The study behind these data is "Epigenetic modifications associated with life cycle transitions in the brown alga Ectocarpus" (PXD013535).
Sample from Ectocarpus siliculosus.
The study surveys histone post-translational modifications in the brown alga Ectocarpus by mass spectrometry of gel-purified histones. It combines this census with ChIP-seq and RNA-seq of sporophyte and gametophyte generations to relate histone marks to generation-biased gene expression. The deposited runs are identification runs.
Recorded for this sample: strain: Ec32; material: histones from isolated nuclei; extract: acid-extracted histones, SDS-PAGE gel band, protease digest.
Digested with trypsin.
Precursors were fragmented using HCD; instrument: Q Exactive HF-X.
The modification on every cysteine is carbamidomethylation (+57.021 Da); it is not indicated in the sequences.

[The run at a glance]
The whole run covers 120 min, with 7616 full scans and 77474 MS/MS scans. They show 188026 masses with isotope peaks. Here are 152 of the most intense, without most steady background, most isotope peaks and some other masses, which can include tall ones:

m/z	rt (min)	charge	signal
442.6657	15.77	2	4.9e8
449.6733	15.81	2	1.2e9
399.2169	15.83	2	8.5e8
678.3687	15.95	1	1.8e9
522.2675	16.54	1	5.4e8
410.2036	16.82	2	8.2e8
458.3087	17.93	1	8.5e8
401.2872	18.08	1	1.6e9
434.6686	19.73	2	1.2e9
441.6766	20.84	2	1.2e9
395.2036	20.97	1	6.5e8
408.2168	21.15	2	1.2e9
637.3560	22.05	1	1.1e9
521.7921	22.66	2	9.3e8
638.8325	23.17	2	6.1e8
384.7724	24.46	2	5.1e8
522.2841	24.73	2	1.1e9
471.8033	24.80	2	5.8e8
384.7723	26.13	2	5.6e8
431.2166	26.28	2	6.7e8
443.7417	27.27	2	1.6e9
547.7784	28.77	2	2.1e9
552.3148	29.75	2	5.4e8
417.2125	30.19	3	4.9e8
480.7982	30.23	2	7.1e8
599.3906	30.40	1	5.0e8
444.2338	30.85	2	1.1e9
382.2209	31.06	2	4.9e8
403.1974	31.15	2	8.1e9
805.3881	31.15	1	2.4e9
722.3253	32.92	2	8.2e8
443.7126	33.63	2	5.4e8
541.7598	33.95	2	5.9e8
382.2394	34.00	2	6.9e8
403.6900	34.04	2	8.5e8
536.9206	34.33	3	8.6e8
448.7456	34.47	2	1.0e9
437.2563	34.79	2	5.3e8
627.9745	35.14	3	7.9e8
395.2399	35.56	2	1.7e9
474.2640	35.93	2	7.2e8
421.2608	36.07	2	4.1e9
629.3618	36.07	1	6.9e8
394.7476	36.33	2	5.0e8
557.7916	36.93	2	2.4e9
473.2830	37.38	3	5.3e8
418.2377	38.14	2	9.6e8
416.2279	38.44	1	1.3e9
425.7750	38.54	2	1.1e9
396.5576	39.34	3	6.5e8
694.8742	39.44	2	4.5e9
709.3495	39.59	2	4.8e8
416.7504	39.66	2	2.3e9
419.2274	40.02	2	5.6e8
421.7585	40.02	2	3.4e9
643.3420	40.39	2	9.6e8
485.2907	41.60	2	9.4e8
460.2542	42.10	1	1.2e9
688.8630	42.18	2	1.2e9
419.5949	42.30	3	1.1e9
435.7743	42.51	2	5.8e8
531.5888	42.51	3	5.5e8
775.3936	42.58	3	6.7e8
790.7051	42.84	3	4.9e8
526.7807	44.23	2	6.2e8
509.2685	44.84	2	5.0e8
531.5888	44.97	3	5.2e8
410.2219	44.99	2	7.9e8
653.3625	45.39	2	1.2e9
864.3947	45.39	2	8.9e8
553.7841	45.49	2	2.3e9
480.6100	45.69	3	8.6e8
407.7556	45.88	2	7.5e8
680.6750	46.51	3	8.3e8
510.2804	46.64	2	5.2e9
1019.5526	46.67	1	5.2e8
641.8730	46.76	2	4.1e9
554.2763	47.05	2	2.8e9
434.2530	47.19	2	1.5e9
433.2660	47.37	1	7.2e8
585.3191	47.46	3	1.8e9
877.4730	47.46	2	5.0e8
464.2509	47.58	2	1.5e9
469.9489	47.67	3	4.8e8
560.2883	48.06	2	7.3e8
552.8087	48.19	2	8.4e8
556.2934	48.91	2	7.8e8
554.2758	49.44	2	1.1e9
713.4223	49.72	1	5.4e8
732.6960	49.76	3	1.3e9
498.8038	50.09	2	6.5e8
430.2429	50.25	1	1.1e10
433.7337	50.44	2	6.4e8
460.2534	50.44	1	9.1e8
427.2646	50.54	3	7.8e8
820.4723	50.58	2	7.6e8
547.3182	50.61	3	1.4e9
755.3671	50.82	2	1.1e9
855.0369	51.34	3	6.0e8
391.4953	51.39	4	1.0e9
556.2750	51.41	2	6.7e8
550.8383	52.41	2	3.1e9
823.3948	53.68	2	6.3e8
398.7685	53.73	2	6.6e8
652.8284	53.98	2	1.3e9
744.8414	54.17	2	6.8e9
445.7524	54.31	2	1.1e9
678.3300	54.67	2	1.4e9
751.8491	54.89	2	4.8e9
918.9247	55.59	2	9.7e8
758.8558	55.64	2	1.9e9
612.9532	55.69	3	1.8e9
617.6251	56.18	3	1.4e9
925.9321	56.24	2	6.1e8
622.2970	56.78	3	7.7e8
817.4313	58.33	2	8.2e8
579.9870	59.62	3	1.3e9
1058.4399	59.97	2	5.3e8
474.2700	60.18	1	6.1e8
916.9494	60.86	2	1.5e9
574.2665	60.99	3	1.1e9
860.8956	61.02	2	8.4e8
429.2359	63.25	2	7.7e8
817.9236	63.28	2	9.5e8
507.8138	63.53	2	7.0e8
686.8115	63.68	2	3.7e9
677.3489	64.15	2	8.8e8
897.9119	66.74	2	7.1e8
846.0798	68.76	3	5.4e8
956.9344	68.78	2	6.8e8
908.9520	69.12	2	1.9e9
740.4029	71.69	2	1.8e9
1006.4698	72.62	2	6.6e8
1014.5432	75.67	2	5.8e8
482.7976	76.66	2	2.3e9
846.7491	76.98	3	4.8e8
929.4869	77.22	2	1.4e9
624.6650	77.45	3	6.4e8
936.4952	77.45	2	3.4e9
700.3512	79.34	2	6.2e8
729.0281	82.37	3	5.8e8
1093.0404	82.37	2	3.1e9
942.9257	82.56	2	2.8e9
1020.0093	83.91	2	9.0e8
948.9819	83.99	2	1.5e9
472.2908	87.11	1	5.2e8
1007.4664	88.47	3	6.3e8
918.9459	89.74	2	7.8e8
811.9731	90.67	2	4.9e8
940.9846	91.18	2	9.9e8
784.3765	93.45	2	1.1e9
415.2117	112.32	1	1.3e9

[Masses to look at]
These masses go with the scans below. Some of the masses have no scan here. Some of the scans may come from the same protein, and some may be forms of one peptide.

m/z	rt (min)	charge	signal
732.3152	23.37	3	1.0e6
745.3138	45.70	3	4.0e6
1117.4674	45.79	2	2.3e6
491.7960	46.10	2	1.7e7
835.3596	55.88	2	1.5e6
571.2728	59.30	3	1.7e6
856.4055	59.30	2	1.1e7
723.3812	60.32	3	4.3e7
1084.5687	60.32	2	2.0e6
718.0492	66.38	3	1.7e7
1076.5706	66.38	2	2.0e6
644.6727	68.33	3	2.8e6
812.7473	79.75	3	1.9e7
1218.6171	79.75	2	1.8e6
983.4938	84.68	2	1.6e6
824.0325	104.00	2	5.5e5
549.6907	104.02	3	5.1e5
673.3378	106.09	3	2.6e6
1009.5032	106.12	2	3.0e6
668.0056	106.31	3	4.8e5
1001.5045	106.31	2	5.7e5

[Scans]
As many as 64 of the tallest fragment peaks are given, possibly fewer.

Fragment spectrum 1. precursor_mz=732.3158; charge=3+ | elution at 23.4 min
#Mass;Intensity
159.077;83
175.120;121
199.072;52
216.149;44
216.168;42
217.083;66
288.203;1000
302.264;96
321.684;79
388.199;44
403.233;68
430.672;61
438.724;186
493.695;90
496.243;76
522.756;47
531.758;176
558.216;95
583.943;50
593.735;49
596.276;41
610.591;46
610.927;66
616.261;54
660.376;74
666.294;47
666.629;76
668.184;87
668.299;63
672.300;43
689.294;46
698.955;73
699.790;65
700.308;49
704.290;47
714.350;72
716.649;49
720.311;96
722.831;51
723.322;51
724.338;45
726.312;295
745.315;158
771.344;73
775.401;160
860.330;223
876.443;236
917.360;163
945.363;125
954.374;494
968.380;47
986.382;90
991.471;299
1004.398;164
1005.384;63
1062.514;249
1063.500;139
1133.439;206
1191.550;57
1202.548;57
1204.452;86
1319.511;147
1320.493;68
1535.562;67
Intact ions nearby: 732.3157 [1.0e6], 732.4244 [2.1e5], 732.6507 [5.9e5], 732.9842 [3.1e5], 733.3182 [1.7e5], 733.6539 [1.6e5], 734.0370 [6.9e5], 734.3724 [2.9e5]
Sequence: ERESGGEDGSEADTDEKDLR
Posterior probability: 98%
Source protein: Uncharacterized protein (Esi_0368_0009, D8LLI5)
Fragment ions:
- y1, 175.120
- y2, 288.203
- y3, 403.233
- y5, 660.376
- y6, 775.401
- y6++, 388.199
- y7, 876.443
- y7++, 438.724
- y8, 991.471
- y8++, 496.243
- y9, 1062.514
- y9++, 531.758
- y10, 1191.550
- y10++, 596.276
- y12++, 668.299
- b6, 616.261
- b7, 745.315
- b8, 860.330
- b8++, 430.672
- b9, 917.360
- b10, 1004.398
- b11, 1133.439
- b12, 1204.452
- b13, 1319.511
- b15, 1535.562
- b18++, 954.374
- y5-H2O++, 321.684
- y9-H2O++, 522.756
- b10-H2O, 986.382
- b10-H2O++, 493.695
- b11-H2O++, 558.216
- b12-H2O++, 593.735
- b18-H2O++, 945.363
- prec-H2O+++, 726.312
- internal ES-H2O, 199.072
- internal ES, 217.083

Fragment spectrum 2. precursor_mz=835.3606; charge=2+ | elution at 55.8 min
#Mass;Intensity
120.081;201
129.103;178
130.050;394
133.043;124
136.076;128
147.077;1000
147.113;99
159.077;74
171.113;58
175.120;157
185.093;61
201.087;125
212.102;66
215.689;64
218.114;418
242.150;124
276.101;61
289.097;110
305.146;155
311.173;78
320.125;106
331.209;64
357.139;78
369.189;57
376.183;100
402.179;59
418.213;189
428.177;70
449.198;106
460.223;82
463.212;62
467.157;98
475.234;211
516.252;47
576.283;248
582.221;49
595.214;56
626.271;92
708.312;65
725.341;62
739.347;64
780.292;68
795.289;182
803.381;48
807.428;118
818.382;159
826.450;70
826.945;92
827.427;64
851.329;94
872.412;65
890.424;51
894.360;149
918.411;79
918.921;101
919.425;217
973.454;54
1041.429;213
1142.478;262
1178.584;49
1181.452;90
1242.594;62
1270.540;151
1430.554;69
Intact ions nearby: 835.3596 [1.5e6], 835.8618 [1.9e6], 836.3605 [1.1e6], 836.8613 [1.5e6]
Sequence: DGFM(+15.99)QGQAGSEGLASAQ
Posterior probability: 99%
Source protein: Flagellar associated protein (Esi_0126_0019, D8LDT0)
Fragment ions:
- y1, 147.077
- y2, 218.114
- y3, 305.146
- y4, 376.183
- y10, 890.424
- b3, 320.125
- b4, 467.157
- b5, 595.214
- b7, 780.292
- b8, 851.329
- b12, 1181.452
- y1-NH3, 130.050
- y2-NH3, 201.087
- y10-H2O, 872.412
- internal GLA, 242.150
- imm(F), 120.081

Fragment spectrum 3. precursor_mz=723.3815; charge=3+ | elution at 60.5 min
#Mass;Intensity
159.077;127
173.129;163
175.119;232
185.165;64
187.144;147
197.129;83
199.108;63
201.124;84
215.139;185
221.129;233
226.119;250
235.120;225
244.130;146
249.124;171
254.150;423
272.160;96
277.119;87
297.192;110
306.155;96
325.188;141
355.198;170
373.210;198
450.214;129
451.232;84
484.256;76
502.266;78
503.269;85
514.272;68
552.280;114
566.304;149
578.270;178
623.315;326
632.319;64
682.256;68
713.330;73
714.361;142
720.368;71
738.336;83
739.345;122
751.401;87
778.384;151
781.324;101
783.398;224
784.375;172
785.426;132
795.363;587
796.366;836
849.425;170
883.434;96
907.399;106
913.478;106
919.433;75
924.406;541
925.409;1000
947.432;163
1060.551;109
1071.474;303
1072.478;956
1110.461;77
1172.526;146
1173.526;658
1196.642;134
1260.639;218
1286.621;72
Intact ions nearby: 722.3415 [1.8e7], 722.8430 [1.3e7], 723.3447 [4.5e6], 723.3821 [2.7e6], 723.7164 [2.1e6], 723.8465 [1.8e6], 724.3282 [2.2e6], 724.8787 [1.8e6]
Sequence: AATVFLPHAPQSVASLQGAM(+15.99)R
Posterior probability: 90%
Source protein: Flagellar associated protein (Esi_0126_0019, D8LDT0)
Fragment ions:
- y1, 175.119
- y4, 450.214
- y5, 578.270
- y7, 778.384
- y8, 849.425
- y12, 1260.639
- y15++, 783.398
- y17++, 913.478
- b3, 244.130
- y5-CH4SO, 514.272
- y8-CH4SO, 785.426
- y12-CH4SO, 1196.642
- y15-CH4SO++, 751.401
- b3-H2O, 226.119
- b4-H2O, 325.188
Likely also present: GTLTFEGDATFER (2+, m/z 722.34): b2 159.077, b3 272.160, b4 373.210, y3 451.232, y4 552.280, y5 623.315, y7 795.363, y8 924.406, y9 1071.474, y10 1172.526

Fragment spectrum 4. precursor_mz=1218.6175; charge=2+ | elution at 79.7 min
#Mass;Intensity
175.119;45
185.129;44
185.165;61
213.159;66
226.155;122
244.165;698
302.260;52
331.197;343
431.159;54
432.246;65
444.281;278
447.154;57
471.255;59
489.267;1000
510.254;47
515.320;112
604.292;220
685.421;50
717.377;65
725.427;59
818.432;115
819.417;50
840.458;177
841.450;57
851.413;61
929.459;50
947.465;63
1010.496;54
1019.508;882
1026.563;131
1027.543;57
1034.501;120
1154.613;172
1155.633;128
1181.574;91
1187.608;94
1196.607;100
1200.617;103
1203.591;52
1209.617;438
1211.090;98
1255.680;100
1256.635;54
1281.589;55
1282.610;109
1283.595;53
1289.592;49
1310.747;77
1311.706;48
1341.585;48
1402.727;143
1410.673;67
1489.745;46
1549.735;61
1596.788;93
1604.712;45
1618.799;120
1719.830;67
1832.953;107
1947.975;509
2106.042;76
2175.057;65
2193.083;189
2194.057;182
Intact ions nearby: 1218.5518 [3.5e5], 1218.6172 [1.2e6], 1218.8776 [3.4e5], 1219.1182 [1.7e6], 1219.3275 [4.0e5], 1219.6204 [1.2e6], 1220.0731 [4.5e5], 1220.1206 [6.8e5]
Sequence: AIVDGLRDSVQTFSETIDGTSPK
Posterior probability: 99%
Source protein: Flagellar associated protein (Esi_0126_0019, D8LDT0)
Fragment ions:
- y2, 244.165
- y3, 331.197
- y4, 432.246
- y5, 489.267
- y6, 604.292
- y7, 717.377
- y8, 818.432
- y9, 947.465
- y10, 1034.501
- y11, 1181.574
- y12, 1282.610
- y13, 1410.673
- y15, 1596.788
- y19++, 1019.508
- b2, 185.129
- b7, 725.427
- b8, 840.458
- b10, 1026.563
- b11, 1154.613
- b12, 1255.680
- b13, 1402.727
- b14, 1489.745
- b15, 1618.799
- b16, 1719.830
- b17, 1832.953
- b18, 1947.975
- b20, 2106.042
- b21, 2193.083
- y2-H2O, 226.155
- y5-H2O, 471.255
- y9-H2O, 929.459
- y19-H2O++, 1010.496
- b16-H2O++, 851.413
- b21-H2O, 2175.057
- prec-H2O++, 1209.617
- internal IV-CO, 185.165
- internal IV, 213.159

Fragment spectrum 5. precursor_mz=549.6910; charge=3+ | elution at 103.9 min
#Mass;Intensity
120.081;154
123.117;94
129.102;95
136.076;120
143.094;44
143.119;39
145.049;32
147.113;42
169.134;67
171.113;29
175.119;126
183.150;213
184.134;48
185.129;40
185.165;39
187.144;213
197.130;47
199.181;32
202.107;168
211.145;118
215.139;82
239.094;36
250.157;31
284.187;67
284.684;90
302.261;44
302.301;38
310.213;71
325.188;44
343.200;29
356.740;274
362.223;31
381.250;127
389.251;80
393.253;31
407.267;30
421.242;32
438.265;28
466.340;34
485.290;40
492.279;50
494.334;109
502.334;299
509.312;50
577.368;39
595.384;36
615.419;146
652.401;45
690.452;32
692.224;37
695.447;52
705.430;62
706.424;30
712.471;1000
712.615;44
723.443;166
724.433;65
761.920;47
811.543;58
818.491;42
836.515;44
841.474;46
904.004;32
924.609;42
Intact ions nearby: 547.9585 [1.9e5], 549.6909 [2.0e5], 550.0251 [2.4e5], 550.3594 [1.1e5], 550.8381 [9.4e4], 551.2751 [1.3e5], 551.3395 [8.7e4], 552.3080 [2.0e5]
Sequence: TIQPVLALVPIITLR
Posterior probability: 99%
Source protein: Uncharacterized protein (Esi_0368_0009, D8LLI5)
Fragment ions:
- y1, 175.119
- y3, 389.251
- y4, 502.334
- y5, 615.419
- y6, 712.471
- y6++, 356.740
- y7, 811.543
- b2, 215.139
- b3, 343.200
- b6, 652.401
- b7, 723.443
- b8, 836.515
- y6-NH3, 695.447
- b2-H2O, 197.130
- b3-H2O, 325.188
- b7-H2O, 705.430
- a2, 187.144
- internal PI-CO, 183.150
- internal LA, 185.129
- internal PI, 211.145
- internal PVL, 310.213
- internal PVLA, 381.250
- internal PVLAL, 494.334

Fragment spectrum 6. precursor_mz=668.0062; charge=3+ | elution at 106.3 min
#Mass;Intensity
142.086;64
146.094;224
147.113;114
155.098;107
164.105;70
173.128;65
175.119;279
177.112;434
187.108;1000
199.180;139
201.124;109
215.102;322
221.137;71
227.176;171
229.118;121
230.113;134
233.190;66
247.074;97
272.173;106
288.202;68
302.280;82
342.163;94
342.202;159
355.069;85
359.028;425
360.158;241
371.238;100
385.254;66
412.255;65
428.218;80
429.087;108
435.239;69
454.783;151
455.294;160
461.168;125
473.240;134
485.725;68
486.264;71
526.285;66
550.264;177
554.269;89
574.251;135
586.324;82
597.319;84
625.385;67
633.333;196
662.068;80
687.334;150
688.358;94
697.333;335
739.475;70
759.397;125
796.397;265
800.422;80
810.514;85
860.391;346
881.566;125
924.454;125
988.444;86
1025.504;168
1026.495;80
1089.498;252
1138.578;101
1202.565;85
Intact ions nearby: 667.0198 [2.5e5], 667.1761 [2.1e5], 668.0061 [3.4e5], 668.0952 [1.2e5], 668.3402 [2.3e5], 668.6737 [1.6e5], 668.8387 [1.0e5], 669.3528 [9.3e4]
Sequence: DVMDLLLLTQYFDM(+15.99)LR
Posterior probability: 99%
Source protein: Flagellar associated protein (Esi_0126_0019, D8LDT0)
Fragment ions:
- y1, 175.119
- y2, 288.202
- y3, 435.239
- y4, 550.264
- y5, 697.333
- y6, 860.391
- y7, 988.444
- y8, 1089.498
- b2, 215.102
- b4, 461.168
- b5, 574.251
- b6, 687.334
- b7, 800.422
- y3-CH4SO, 371.238
- y4-CH4SO, 486.264
- y5-CH4SO, 633.333
- y6-CH4SO, 796.397
- y7-CH4SO, 924.454
- y7-H2O++, 485.725
- y8-CH4SO, 1025.504
- y9-CH4SO, 1138.578
- a2, 187.108
- internal DLL, 342.202
- internal MDL, 360.158
- internal MDLL, 473.240

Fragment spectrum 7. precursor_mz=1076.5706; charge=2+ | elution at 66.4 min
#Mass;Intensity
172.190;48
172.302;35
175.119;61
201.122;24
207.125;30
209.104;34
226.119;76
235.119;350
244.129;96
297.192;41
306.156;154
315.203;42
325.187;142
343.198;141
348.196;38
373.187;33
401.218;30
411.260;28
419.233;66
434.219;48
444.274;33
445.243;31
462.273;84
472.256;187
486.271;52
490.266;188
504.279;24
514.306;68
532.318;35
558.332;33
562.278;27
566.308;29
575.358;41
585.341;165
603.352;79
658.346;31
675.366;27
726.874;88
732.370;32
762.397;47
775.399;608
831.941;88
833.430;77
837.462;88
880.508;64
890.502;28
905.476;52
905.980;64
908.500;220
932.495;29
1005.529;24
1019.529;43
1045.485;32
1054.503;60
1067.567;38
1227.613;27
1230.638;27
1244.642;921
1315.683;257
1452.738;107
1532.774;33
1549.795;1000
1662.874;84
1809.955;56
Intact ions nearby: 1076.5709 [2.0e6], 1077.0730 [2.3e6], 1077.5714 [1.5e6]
Against scan 3, the neutral mass is about 16.00 Da lighter. Recurring here: scan 3's b3 and y1. Shifted by that mass: that scan's y4 to 434.219, y5 to 562.278, y7 to 762.397, y8 to 833.430, y12 to 1244.642.
Sequence: AATVFLPHAPQSVASLQGAMR
Posterior probability: 99%
Source protein: Flagellar associated protein (Esi_0126_0019, D8LDT0)
Fragment ions:
- y1, 175.119
- y2, 306.156
- y4, 434.219
- y5, 562.278
- y6, 675.366
- y7, 762.397
- y8, 833.430
- y9, 932.495
- y10, 1019.529
- y12, 1244.642
- y13, 1315.683
- y13++, 658.346
- y14, 1452.738
- y14++, 726.874
- y15, 1549.795
- y15++, 775.399
- y16, 1662.874
- y16++, 831.941
- y17, 1809.955
- y17++, 905.476
- y19++, 1005.529
- b3, 244.129
- b4, 343.198
- b5, 490.266
- b6, 603.352
- b8, 837.462
- b9, 908.500
- y12-NH3, 1227.613
- y15-NH3, 1532.774
- b3-H2O, 226.119
- b4-H2O, 325.187
- b5-H2O, 472.256
- b6-H2O, 585.341
- a4, 315.203
- a5, 462.273
- a6, 575.358
- a9, 880.508
- prec-H2O++, 1067.567
- internal TV, 201.122
- internal PH-CO, 207.125
- internal HA, 209.104
- internal PH, 235.119
- y17++ isotope, 905.980

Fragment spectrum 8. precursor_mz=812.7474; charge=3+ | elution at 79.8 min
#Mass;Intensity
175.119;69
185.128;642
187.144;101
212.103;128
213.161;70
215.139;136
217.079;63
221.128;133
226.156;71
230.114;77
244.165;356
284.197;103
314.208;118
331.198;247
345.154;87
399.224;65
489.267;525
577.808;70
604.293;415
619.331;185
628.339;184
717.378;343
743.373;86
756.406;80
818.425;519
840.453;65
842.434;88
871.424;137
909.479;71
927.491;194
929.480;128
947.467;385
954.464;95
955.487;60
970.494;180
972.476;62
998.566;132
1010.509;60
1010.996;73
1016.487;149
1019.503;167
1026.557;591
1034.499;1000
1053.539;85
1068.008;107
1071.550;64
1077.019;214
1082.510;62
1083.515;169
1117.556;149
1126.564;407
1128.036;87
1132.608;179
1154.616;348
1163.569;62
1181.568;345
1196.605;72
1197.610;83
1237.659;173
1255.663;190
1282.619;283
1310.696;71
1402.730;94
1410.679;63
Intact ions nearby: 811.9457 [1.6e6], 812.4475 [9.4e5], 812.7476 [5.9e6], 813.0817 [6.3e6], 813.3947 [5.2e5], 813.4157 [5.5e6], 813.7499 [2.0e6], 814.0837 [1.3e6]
Same neutral mass as scan 4, at another charge and at about the same time. The peaks in common include scan 4's y7, y8, y9, y10, y11, y12, y13 and y19++.
Sequence: AIVDGLRDSVQTFSETIDGTSPK
Posterior probability: 99%
Source protein: Flagellar associated protein (Esi_0126_0019, D8LDT0)
Fragment ions:
- y2, 244.165
- y3, 331.198
- y5, 489.267
- y6, 604.293
- y7, 717.378
- y8, 818.425
- y9, 947.467
- y10, 1034.499
- y11, 1181.568
- y12, 1282.619
- y13, 1410.679
- y19++, 1019.503
- y20++, 1077.019
- y21++, 1126.564
- b2, 185.128
- b3, 284.197
- b4, 399.224
- b8, 840.453
- b9, 927.491
- b10, 1026.557
- b11, 1154.616
- b11++, 577.808
- b12, 1255.663
- b12++, 628.339
- b13, 1402.730
- y2-H2O, 226.156
- y10-H2O, 1016.487
- y19-H2O++, 1010.509
- y19-NH3++, 1010.996
- y20-H2O++, 1068.008
- y21-H2O++, 1117.556
- b9-H2O, 909.479
- b12-H2O, 1237.659
- b12-H2O++, 619.331
- a10, 998.566
- internal TI-CO, 187.144
- internal QT-H2O, 212.103
- internal IV, 213.161
- internal TI, 215.139
- internal QT, 230.114

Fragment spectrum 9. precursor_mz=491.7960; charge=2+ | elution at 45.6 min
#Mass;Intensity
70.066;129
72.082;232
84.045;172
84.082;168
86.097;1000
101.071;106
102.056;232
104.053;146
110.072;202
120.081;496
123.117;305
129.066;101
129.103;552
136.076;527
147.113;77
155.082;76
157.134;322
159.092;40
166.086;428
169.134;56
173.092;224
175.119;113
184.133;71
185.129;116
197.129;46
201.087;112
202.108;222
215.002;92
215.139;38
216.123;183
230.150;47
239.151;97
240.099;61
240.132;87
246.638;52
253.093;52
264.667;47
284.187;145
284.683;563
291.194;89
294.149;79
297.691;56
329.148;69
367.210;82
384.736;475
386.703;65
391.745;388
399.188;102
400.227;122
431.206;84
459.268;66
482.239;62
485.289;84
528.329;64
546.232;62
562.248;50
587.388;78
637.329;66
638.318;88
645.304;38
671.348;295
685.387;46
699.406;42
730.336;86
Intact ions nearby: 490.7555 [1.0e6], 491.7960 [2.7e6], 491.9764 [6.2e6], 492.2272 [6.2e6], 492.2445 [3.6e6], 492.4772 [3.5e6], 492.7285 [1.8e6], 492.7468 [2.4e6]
Sequence: none found

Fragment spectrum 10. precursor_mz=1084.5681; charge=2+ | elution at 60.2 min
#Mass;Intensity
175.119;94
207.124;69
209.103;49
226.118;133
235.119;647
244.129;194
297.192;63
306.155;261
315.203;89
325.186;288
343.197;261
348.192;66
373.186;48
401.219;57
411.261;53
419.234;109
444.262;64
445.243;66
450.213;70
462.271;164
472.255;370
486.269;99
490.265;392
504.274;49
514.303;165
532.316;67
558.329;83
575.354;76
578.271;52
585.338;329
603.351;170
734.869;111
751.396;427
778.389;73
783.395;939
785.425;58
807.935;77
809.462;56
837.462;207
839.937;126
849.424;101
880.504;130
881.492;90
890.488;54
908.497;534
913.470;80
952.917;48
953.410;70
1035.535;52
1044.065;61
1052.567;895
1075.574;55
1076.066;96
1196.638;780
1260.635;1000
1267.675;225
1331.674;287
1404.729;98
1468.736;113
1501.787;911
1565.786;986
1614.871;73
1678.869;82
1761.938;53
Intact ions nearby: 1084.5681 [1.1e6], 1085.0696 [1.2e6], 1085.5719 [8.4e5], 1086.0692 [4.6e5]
Same neutral mass as scan 3, in a different charge state and at about the same time. The peaks in common include that scan's y1, y4, y5, y7, y8, y12, y15++ and y17++.
Sequence: AATVFLPHAPQSVASLQGAM(+15.99)R
Posterior probability: 99%
Source protein: Flagellar associated protein (Esi_0126_0019, D8LDT0)
Fragment ions:
- y1, 175.119
- y4, 450.213
- y5, 578.271
- y7, 778.389
- y8, 849.424
- y12, 1260.635
- y13, 1331.674
- y14, 1468.736
- y14++, 734.869
- y15, 1565.786
- y15++, 783.395
- y16, 1678.869
- y16++, 839.937
- y17++, 913.470
- b3, 244.129
- b4, 343.197
- b5, 490.265
- b6, 603.351
- b8, 837.462
- b9, 908.497
- y8-CH4SO, 785.425
- y12-CH4SO, 1196.638
- y13-CH4SO, 1267.675
- y14-CH4SO, 1404.729
- y15-CH4SO, 1501.787
- y15-CH4SO++, 751.396
- y16-CH4SO, 1614.871
- y16-CH4SO++, 807.935
- y17-CH4SO, 1761.938
- b3-H2O, 226.118
- b4-H2O, 325.186
- b5-H2O, 472.255
- b6-H2O, 585.338
- b9-H2O, 890.488
- a4, 315.203
- a5, 462.271
- a6, 575.354
- a8, 809.462
- a9, 880.504
- prec-CH4SO++, 1052.567
- internal PH-CO, 207.124
- internal HA, 209.103
- internal PH, 235.119
- internal PHA, 306.155
- internal TVF, 348.192

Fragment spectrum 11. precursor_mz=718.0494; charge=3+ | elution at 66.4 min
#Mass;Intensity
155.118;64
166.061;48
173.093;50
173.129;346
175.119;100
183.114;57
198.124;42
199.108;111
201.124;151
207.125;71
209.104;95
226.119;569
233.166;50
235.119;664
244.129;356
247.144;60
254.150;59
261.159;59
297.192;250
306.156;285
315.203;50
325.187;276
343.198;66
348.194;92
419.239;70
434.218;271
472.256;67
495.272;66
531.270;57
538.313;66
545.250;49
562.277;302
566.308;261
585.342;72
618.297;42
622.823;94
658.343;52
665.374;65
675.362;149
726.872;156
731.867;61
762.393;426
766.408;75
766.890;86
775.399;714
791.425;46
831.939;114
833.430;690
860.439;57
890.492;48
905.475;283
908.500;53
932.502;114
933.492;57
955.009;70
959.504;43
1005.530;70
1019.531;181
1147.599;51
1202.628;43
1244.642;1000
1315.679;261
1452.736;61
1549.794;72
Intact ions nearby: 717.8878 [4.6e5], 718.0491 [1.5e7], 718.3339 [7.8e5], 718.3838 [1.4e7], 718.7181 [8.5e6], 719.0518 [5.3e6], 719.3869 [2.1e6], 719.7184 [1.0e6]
The same neutral mass as scan 7, at another charge and at about the same time. Recurring here: that scan's y13++, y14, y14++, y15, y15++, y16++, y17++ and y19++.
Sequence: AATVFLPHAPQSVASLQGAMR
Posterior probability: 99%
Source protein: Flagellar associated protein (Esi_0126_0019, D8LDT0)
Fragment ions:
- y1, 175.119
- y2, 306.156
- y4, 434.218
- y5, 562.277
- y6, 675.362
- y7, 762.393
- y8, 833.430
- y9, 932.502
- y10, 1019.531
- y11, 1147.599
- y12, 1244.642
- y12++, 622.823
- y13, 1315.679
- y13++, 658.343
- y14, 1452.736
- y14++, 726.872
- y15, 1549.794
- y15++, 775.399
- y16++, 831.939
- y17++, 905.475
- y18++, 955.009
- y19++, 1005.530
- b3, 244.129
- b4, 343.198
- b8++, 419.239
- b9, 908.500
- y5-NH3, 545.250
- y15-NH3++, 766.890
- b3-H2O, 226.119
- b4-H2O, 325.187
- b5-H2O, 472.256
- b6-H2O, 585.342
- b9-H2O, 890.492
- b12-H2O, 1202.628
- a4, 315.203
- internal AT, 173.093
- internal TV-CO, 173.129
- internal TV-H2O, 183.114
- internal TV, 201.124
- internal PH-CO, 207.125
- internal HA, 209.104
- internal FL-CO, 233.166
- internal PH, 235.119
- internal VF, 247.144
- internal FL, 261.159
- internal TVF, 348.194
- internal FLPH, 495.272
- internal PHAPQ, 531.270
- internal PHAPQS, 618.297

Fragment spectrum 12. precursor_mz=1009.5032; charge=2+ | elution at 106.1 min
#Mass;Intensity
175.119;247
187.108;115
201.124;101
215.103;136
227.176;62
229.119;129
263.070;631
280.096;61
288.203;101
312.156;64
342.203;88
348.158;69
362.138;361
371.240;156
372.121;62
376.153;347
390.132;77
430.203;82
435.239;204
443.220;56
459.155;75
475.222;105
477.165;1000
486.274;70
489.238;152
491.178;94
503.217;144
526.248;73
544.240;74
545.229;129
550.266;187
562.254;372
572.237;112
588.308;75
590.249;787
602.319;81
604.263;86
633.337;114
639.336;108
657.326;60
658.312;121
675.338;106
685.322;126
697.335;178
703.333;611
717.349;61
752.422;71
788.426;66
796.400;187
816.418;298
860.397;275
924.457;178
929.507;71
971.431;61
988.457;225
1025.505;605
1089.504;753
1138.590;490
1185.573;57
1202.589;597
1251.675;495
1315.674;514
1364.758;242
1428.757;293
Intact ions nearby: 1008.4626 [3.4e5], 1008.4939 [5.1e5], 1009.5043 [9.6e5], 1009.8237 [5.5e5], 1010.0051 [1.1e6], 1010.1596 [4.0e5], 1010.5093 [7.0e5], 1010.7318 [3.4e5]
Against scan 6, this peptide measures about 16.00 Da heavier. Shared peaks include that scan's y1, y2, y3, y4, y5, y6, y7 and y8. Moved by the same mass: scan 6's b4 to 477.165, b5 to 590.249, b6 to 703.333, b7 to 816.418.
Sequence: DVM(+15.99)DLLLLTQYFDM(+15.99)LR
Posterior probability: 99%
Source protein: Flagellar associated protein (Esi_0126_0019, D8LDT0)
Fragment ions:
- y1, 175.119
- y2, 288.203
- y3, 435.239
- y4, 550.266
- y5, 697.335
- y6, 860.397
- y7, 988.457
- y8, 1089.504
- y9, 1202.589
- y10, 1315.674
- y11, 1428.757
- b2, 215.103
- b3, 362.138
- b4, 477.165
- b5, 590.249
- b6, 703.333
- b7, 816.418
- b8, 929.507
- y3-CH4SO, 371.240
- y5-CH4SO, 633.337
- y6-CH4SO, 796.400
- y7-CH4SO, 924.457
- y7-NH3, 971.431
- y8-CH4SO, 1025.505
- y9-CH4SO, 1138.590
- y10-CH4SO, 1251.675
- y11-CH4SO, 1364.758
- b4-H2O, 459.155
- b5-CH4SO, 526.248
- b5-H2O, 572.237
- b6-CH4SO, 639.336
- b6-H2O, 685.322
- b7-CH4SO, 752.422
- a2, 187.108
- a5, 562.254
- a6, 675.338
- a7, 788.426
- internal DL-CO, 201.124
- internal LL, 227.176
- internal DL, 229.119
- internal M(+15.99)D, 263.070
- internal DLL, 342.203
- internal M(+15.99)DL, 376.153
- internal VM(+15.99)DL, 475.222
- internal M(+15.99)DLL, 489.238

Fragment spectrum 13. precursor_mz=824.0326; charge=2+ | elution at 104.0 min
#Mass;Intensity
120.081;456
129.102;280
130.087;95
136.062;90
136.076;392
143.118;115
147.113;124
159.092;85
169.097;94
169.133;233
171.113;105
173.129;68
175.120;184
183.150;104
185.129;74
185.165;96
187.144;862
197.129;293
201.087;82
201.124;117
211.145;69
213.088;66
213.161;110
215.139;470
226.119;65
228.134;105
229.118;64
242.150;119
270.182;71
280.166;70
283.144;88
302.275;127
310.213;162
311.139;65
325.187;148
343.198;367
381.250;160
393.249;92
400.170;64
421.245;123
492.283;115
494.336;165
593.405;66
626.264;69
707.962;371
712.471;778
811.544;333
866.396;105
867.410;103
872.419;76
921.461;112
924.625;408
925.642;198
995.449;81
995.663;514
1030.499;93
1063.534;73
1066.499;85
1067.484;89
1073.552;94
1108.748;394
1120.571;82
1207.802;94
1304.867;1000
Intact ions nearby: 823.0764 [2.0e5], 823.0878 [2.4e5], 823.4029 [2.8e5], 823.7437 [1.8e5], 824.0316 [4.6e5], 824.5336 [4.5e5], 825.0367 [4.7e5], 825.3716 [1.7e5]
The same neutral mass as scan 5, at another charge and at about the same time. Recurring here: scan 5's b2, b3, y1, y6 and y7.
Sequence: TIQPVLALVPIITLR
Posterior probability: 99%
Source protein: Uncharacterized protein (Esi_0368_0009, D8LLI5)
Fragment ions:
- y1, 175.120
- y6, 712.471
- y7, 811.544
- y8, 924.625
- y9, 995.663
- y10, 1108.748
- y12, 1304.867
- b2, 215.139
- b3, 343.198
- y13-H2O++, 707.962
- b2-H2O, 197.129
- b3-H2O, 325.187
- a2, 187.144
- internal PI-CO, 183.150
- internal LA, 185.129
- internal VL-CO, 185.165
- internal PI, 211.145
- internal VL, 213.161
- internal QP, 226.119
- internal IQ, 242.150
- internal PVL, 310.213
- internal PVLA, 381.250
- internal PVLAL, 494.336
- internal PVLALV, 593.405

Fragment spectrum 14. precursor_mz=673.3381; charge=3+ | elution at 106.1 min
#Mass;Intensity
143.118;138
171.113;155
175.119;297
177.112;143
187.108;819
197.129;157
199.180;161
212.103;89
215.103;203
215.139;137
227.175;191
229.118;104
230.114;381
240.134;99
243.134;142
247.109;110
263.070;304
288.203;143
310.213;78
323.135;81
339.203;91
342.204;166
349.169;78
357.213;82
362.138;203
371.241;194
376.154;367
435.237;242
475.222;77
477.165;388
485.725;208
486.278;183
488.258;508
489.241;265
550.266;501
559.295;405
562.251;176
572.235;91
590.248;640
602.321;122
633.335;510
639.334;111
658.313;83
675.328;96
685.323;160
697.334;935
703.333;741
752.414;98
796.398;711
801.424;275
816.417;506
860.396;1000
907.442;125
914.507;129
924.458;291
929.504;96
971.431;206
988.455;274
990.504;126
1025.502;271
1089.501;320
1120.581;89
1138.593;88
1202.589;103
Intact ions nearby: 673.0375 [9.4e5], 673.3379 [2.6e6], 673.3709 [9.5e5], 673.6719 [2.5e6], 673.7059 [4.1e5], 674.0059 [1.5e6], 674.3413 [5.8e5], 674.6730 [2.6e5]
The same neutral mass as scan 12, in a different charge state and at about the same time. The peaks in common include that scan's y2, y3, y4, y5, y6, y7, y8 and y9.
Sequence: DVM(+15.99)DLLLLTQYFDM(+15.99)LR
Posterior probability: 99%
Source protein: Flagellar associated protein (Esi_0126_0019, D8LDT0)
Fragment ions:
- y1, 175.119
- y2, 288.203
- y3, 435.237
- y4, 550.266
- y5, 697.334
- y5++, 349.169
- y6, 860.396
- y7, 988.455
- y8, 1089.501
- y9, 1202.589
- b2, 215.103
- b3, 362.138
- b4, 477.165
- b5, 590.248
- b6, 703.333
- b7, 816.417
- b8, 929.504
- y3-CH4SO, 371.241
- y5-CH4SO, 633.335
- y6-CH4SO, 796.398
- y7-CH4SO, 924.458
- y7-NH3, 971.431
- y7-H2O++, 485.725
- y8-CH4SO, 1025.502
- y9-CH4SO, 1138.593
- b5-H2O, 572.235
- b6-CH4SO, 639.334
- b6-H2O, 685.323
- b7-CH4SO, 752.414
- a2, 187.108
- a5, 562.251
- internal LT-H2O, 197.129
- internal LL-CO, 199.180
- internal TQ-H2O, 212.103
- internal LT, 215.139
- internal LL, 227.175
- internal DL, 229.118
- internal TQ, 230.114
- internal VM(+15.99), 247.109
- internal M(+15.99)D, 263.070
- internal DLL, 342.204
- internal M(+15.99)DL, 376.154
- internal VM(+15.99)DL, 475.222
- internal M(+15.99)DLL, 489.241

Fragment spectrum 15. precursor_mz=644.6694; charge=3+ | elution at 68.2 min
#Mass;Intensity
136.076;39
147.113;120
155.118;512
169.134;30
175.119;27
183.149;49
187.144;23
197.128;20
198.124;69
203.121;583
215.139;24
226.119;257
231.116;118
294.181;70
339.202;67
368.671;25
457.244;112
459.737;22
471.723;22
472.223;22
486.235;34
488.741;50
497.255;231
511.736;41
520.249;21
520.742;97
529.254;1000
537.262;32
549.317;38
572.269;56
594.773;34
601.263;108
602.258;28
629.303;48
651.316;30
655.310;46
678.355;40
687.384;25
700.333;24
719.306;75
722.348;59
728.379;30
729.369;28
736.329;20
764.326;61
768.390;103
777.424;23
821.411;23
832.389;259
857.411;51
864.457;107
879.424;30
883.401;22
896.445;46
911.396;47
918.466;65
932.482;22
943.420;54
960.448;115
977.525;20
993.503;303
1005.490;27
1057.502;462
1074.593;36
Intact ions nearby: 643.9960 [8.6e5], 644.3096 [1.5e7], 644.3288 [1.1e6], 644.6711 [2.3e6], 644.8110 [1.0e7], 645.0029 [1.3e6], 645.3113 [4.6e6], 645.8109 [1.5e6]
Sequence: unassigned
Part of the spectrum fits: VMPQLM(+15.99)DYFK (2+, m/z 644.31): y1 147.113, b2 231.116, y2 294.181, y3 457.244, y4 572.269, y5 719.306, y6 832.389, y7 960.448, y8 1057.502

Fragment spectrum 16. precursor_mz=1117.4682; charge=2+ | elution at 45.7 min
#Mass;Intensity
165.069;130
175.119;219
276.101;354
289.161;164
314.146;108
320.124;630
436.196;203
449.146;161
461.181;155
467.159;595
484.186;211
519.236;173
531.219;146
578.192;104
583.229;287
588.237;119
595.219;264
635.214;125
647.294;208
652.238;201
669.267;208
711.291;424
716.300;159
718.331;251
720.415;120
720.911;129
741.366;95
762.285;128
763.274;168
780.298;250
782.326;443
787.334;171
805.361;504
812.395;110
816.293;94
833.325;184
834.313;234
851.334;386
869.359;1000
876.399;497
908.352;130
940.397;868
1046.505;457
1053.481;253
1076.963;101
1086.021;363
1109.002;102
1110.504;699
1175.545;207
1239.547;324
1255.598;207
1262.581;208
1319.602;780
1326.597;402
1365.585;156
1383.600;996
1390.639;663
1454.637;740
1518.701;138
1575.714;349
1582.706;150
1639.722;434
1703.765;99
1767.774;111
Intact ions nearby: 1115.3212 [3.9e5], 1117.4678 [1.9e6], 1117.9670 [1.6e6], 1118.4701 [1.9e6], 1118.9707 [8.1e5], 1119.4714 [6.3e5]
Relative to scan 2, this peptide measures about 564.22 Da heavier. Recurring here: that scan's b3, b4, b5, b7 and b8. Moved by the same mass: that scan's y1 to 711.291 (y5 here), y2 to 782.326 (y6 here), y3 to 869.359 (y7 here), y4 to 940.397 (y8 here), y10 to 1454.637 (y14 here).
Sequence: DGFM(+15.99)QGQAGSEGLASAQMM(+31.99)NR
Posterior probability: 60%
Other possibilities: DGFM(+15.99)QGQAGSEGLASAQM(+31.99)MNR, 30%
The fragments leave the site open.
Source protein: Flagellar associated protein (Esi_0126_0019, D8LDT0)
Fragment ions (top candidate):
- y1, 175.119
- y2, 289.161
- y4, 583.229
- y5, 711.291
- y6, 782.326
- y7, 869.359
- y8, 940.397
- y9, 1053.481
- y10, 1110.504
- y11, 1239.547
- y13, 1383.600
- y14, 1454.637
- y15, 1582.706
- y16, 1639.722
- y17, 1767.774
- b3, 320.124
- b4, 467.159
- b5, 595.219
- b6, 652.238
- b7, 780.298
- b8, 851.334
- b9, 908.352
- b14, 1365.585
- b4-H2O, 449.146
- b5-CH4SO, 531.219
- b5-NH3, 578.192
- b6-CH4SO, 588.237
- b6-NH3, 635.214
- b7-CH4SO, 716.300
- b7-H2O, 762.285
- b7-NH3, 763.274
- b8-CH4SO, 787.334
- b8-H2O, 833.325
- b8-NH3, 834.313
- internal M(+15.99)Q, 276.101
- internal QGQ, 314.146
- internal M(+15.99)QGQ, 461.181

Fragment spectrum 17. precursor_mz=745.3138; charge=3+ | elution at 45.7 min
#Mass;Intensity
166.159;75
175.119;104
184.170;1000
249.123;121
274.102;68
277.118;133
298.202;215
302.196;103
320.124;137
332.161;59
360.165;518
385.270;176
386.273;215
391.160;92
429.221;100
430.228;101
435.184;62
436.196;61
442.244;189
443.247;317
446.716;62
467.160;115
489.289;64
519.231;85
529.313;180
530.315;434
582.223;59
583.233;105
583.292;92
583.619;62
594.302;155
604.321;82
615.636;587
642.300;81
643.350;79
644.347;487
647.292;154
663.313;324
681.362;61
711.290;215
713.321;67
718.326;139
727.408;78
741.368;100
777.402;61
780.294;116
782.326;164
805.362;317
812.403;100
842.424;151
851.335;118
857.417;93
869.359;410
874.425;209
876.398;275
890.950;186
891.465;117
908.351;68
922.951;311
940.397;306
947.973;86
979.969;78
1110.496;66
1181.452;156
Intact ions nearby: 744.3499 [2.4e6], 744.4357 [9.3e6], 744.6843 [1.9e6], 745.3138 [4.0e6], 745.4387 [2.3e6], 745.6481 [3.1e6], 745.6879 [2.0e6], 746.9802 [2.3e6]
Sequence: DGFM(+15.99)QGQAGSEGLASAQM(+31.99)MNR
Posterior probability: 45%
Other possibilities: DGFM(+15.99)QGQAGSEGLASAQMM(+31.99)NR, 45%
The fragments leave the site open.
Source protein: Flagellar associated protein (Esi_0126_0019, D8LDT0)
Fragment ions (top candidate):
- y1, 175.119
- y4, 583.233
- y5, 711.290
- y6, 782.326
- y7, 869.359
- y7++, 435.184
- y8, 940.397
- y10, 1110.496
- b3, 320.124
- b4, 467.160
- b7, 780.294
- b8, 851.335
- b9, 908.351
- b12, 1181.452

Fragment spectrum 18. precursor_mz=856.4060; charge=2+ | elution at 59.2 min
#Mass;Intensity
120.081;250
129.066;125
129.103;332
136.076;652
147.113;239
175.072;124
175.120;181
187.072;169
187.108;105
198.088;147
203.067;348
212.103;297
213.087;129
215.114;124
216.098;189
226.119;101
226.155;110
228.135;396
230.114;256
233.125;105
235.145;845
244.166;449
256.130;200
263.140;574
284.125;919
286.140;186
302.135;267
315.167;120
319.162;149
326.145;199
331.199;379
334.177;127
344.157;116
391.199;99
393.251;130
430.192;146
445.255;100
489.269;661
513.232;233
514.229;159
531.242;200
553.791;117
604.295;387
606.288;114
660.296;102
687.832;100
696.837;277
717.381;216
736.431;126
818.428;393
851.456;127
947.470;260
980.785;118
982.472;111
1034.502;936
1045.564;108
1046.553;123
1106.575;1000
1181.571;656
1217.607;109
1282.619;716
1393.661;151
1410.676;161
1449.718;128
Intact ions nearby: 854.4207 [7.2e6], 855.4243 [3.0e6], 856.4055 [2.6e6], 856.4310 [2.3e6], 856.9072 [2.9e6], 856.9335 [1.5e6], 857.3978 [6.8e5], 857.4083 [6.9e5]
Relative to scan 8, this peptide measures about 724.42 Da lighter. Shared peaks include scan 8's y6, y7, y8, y9, y10, y11, y12 and y13. Shifted by that mass: scan 8's b9 to 203.067 (b2 here), b10 to 302.135 (b3 here), b11 to 430.192 (b4 here), b12 to 531.242 (b5 here).
Sequence: DSVQTFSETIDGTSPK
Posterior probability: 99%
Source protein: Flagellar associated protein (Esi_0126_0019, D8LDT0)
Fragment ions:
- y1, 147.113
- y2, 244.166
- y3, 331.199
- y5, 489.269
- y6, 604.295
- y7, 717.381
- y8, 818.428
- y9, 947.470
- y10, 1034.502
- y11, 1181.571
- y12, 1282.619
- y13, 1410.676
- b2, 203.067
- b3, 302.135
- b4, 430.192
- b5, 531.242
- y1-H2O, 129.103
- y2-H2O, 226.155
- y13-NH3, 1393.661
- y13-H2O++, 696.837
- b3-H2O, 284.125
- b5-H2O, 513.232
- b6-H2O, 660.296
- a2, 175.072
- internal SV, 187.108
- internal QT-H2O, 212.103
- internal VQ, 228.135
- internal QT, 230.114
- internal IDG, 286.140
- internal SVQ, 315.167
- imm(F), 120.081
Likely also present: YVAGSQPSADETLFVK (2+, m/z 856.43): b2 263.140, b3 334.177, b4 391.199, y3 393.251, b6 606.288, y7 851.456, y10 1106.575, y14 1449.718

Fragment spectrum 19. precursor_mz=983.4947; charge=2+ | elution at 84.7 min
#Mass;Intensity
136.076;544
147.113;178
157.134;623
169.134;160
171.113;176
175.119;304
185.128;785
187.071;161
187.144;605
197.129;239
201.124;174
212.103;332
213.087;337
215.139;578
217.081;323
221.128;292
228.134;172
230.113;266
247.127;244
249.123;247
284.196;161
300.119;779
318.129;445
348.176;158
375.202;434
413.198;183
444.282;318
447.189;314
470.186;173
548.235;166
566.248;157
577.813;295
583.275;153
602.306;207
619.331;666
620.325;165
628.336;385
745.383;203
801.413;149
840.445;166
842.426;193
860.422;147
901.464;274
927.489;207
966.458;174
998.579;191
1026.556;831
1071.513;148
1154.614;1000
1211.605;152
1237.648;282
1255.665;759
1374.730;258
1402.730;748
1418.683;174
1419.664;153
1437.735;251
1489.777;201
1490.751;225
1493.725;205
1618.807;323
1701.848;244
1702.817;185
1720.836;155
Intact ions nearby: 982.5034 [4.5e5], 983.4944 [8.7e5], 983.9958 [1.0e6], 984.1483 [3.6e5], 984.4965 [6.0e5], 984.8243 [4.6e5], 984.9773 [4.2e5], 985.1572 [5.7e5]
Relative to scan 8, the neutral mass is about 470.25 Da lighter. Recurring here: scan 8's b3, b9, b10, b11, b11++, b12, b12++ and b13. Shifted by that mass: scan 8's y7 to 247.127 (y2 here), y8 to 348.176 (y3 here).
Sequence: AIVDGLRDSVQTFSETID
Posterior probability: 99%
Source protein: Flagellar associated protein (Esi_0126_0019, D8LDT0)
Fragment ions:
- y2, 247.127
- y3, 348.176
- b2, 185.128
- b3, 284.196
- b9, 927.489
- b10, 1026.556
- b11, 1154.614
- b11++, 577.813
- b12, 1255.665
- b12++, 628.336
- b13, 1402.730
- b14, 1489.777
- b14++, 745.383
- b15, 1618.807
- b16++, 860.422
- y13-NH3, 1493.725
- b12-H2O, 1237.648
- b12-H2O++, 619.331
- b16-H2O, 1701.848
- b16-NH3, 1702.817
- a2, 157.134
- a13, 1374.730
- internal GL, 171.113
- internal TI-CO, 187.144
- internal TI-H2O, 197.129
- internal QT-H2O, 212.103
- internal TI, 215.139
- internal SE, 217.081
- internal TF-CO, 221.128
- internal VQ, 228.134
- internal QT, 230.113
- internal TF, 249.123
- internal SET-H2O, 300.119
- internal SET, 318.129

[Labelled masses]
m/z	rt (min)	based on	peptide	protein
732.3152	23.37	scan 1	ERESGGEDGSEADTDEKDLR	Uncharacterized protein (D8LLI5)
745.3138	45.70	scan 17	DGFM(+15.99)QGQAGSEGLASAQM(+31.99)MNR (site uncertain)	Flagellar associated protein (D8LDT0)
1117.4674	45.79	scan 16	DGFM(+15.99)QGQAGSEGLASAQMM(+31.99)NR (site uncertain)	Flagellar associated protein (D8LDT0)
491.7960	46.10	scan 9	unknown	-
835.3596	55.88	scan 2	DGFM(+15.99)QGQAGSEGLASAQ	Flagellar associated protein (D8LDT0)
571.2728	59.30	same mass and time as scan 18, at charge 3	DSVQTFSETIDGTSPK	Flagellar associated protein (D8LDT0)
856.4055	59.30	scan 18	DSVQTFSETIDGTSPK	Flagellar associated protein (D8LDT0)
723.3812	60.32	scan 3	AATVFLPHAPQSVASLQGAM(+15.99)R	Flagellar associated protein (D8LDT0)
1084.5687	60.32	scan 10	AATVFLPHAPQSVASLQGAM(+15.99)R	Flagellar associated protein (D8LDT0)
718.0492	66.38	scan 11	AATVFLPHAPQSVASLQGAMR	Flagellar associated protein (D8LDT0)
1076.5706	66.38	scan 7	AATVFLPHAPQSVASLQGAMR	Flagellar associated protein (D8LDT0)
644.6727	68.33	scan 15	unknown	-
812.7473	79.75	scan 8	AIVDGLRDSVQTFSETIDGTSPK	Flagellar associated protein (D8LDT0)
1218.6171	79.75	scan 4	AIVDGLRDSVQTFSETIDGTSPK	Flagellar associated protein (D8LDT0)
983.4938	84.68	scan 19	AIVDGLRDSVQTFSETID	Flagellar associated protein (D8LDT0)
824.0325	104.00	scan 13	TIQPVLALVPIITLR	Uncharacterized protein (D8LLI5)
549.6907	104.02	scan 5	TIQPVLALVPIITLR	Uncharacterized protein (D8LLI5)
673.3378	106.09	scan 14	DVM(+15.99)DLLLLTQYFDM(+15.99)LR	Flagellar associated protein (D8LDT0)
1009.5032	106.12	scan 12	DVM(+15.99)DLLLLTQYFDM(+15.99)LR	Flagellar associated protein (D8LDT0)
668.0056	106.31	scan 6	DVMDLLLLTQYFDM(+15.99)LR	Flagellar associated protein (D8LDT0)
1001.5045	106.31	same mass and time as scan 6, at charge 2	DVMDLLLLTQYFDM(+15.99)LR	Flagellar associated protein (D8LDT0)

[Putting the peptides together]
- Scans 1, 5 and 13: 2 peptides of Uncharacterized protein (Esi_0368_0009, D8LLI5). These scans cover residues 68-82 and 176-195 of its 236 residues.
- Scans 2, 3, 4, 6, 7, 8, 10, 11, 12, 14, 16, 17, 18 and 19: 7 peptides of Flagellar associated protein (Esi_0126_0019, D8LDT0). These scans cover residues 277-315 and 323-364 of its 364 residues.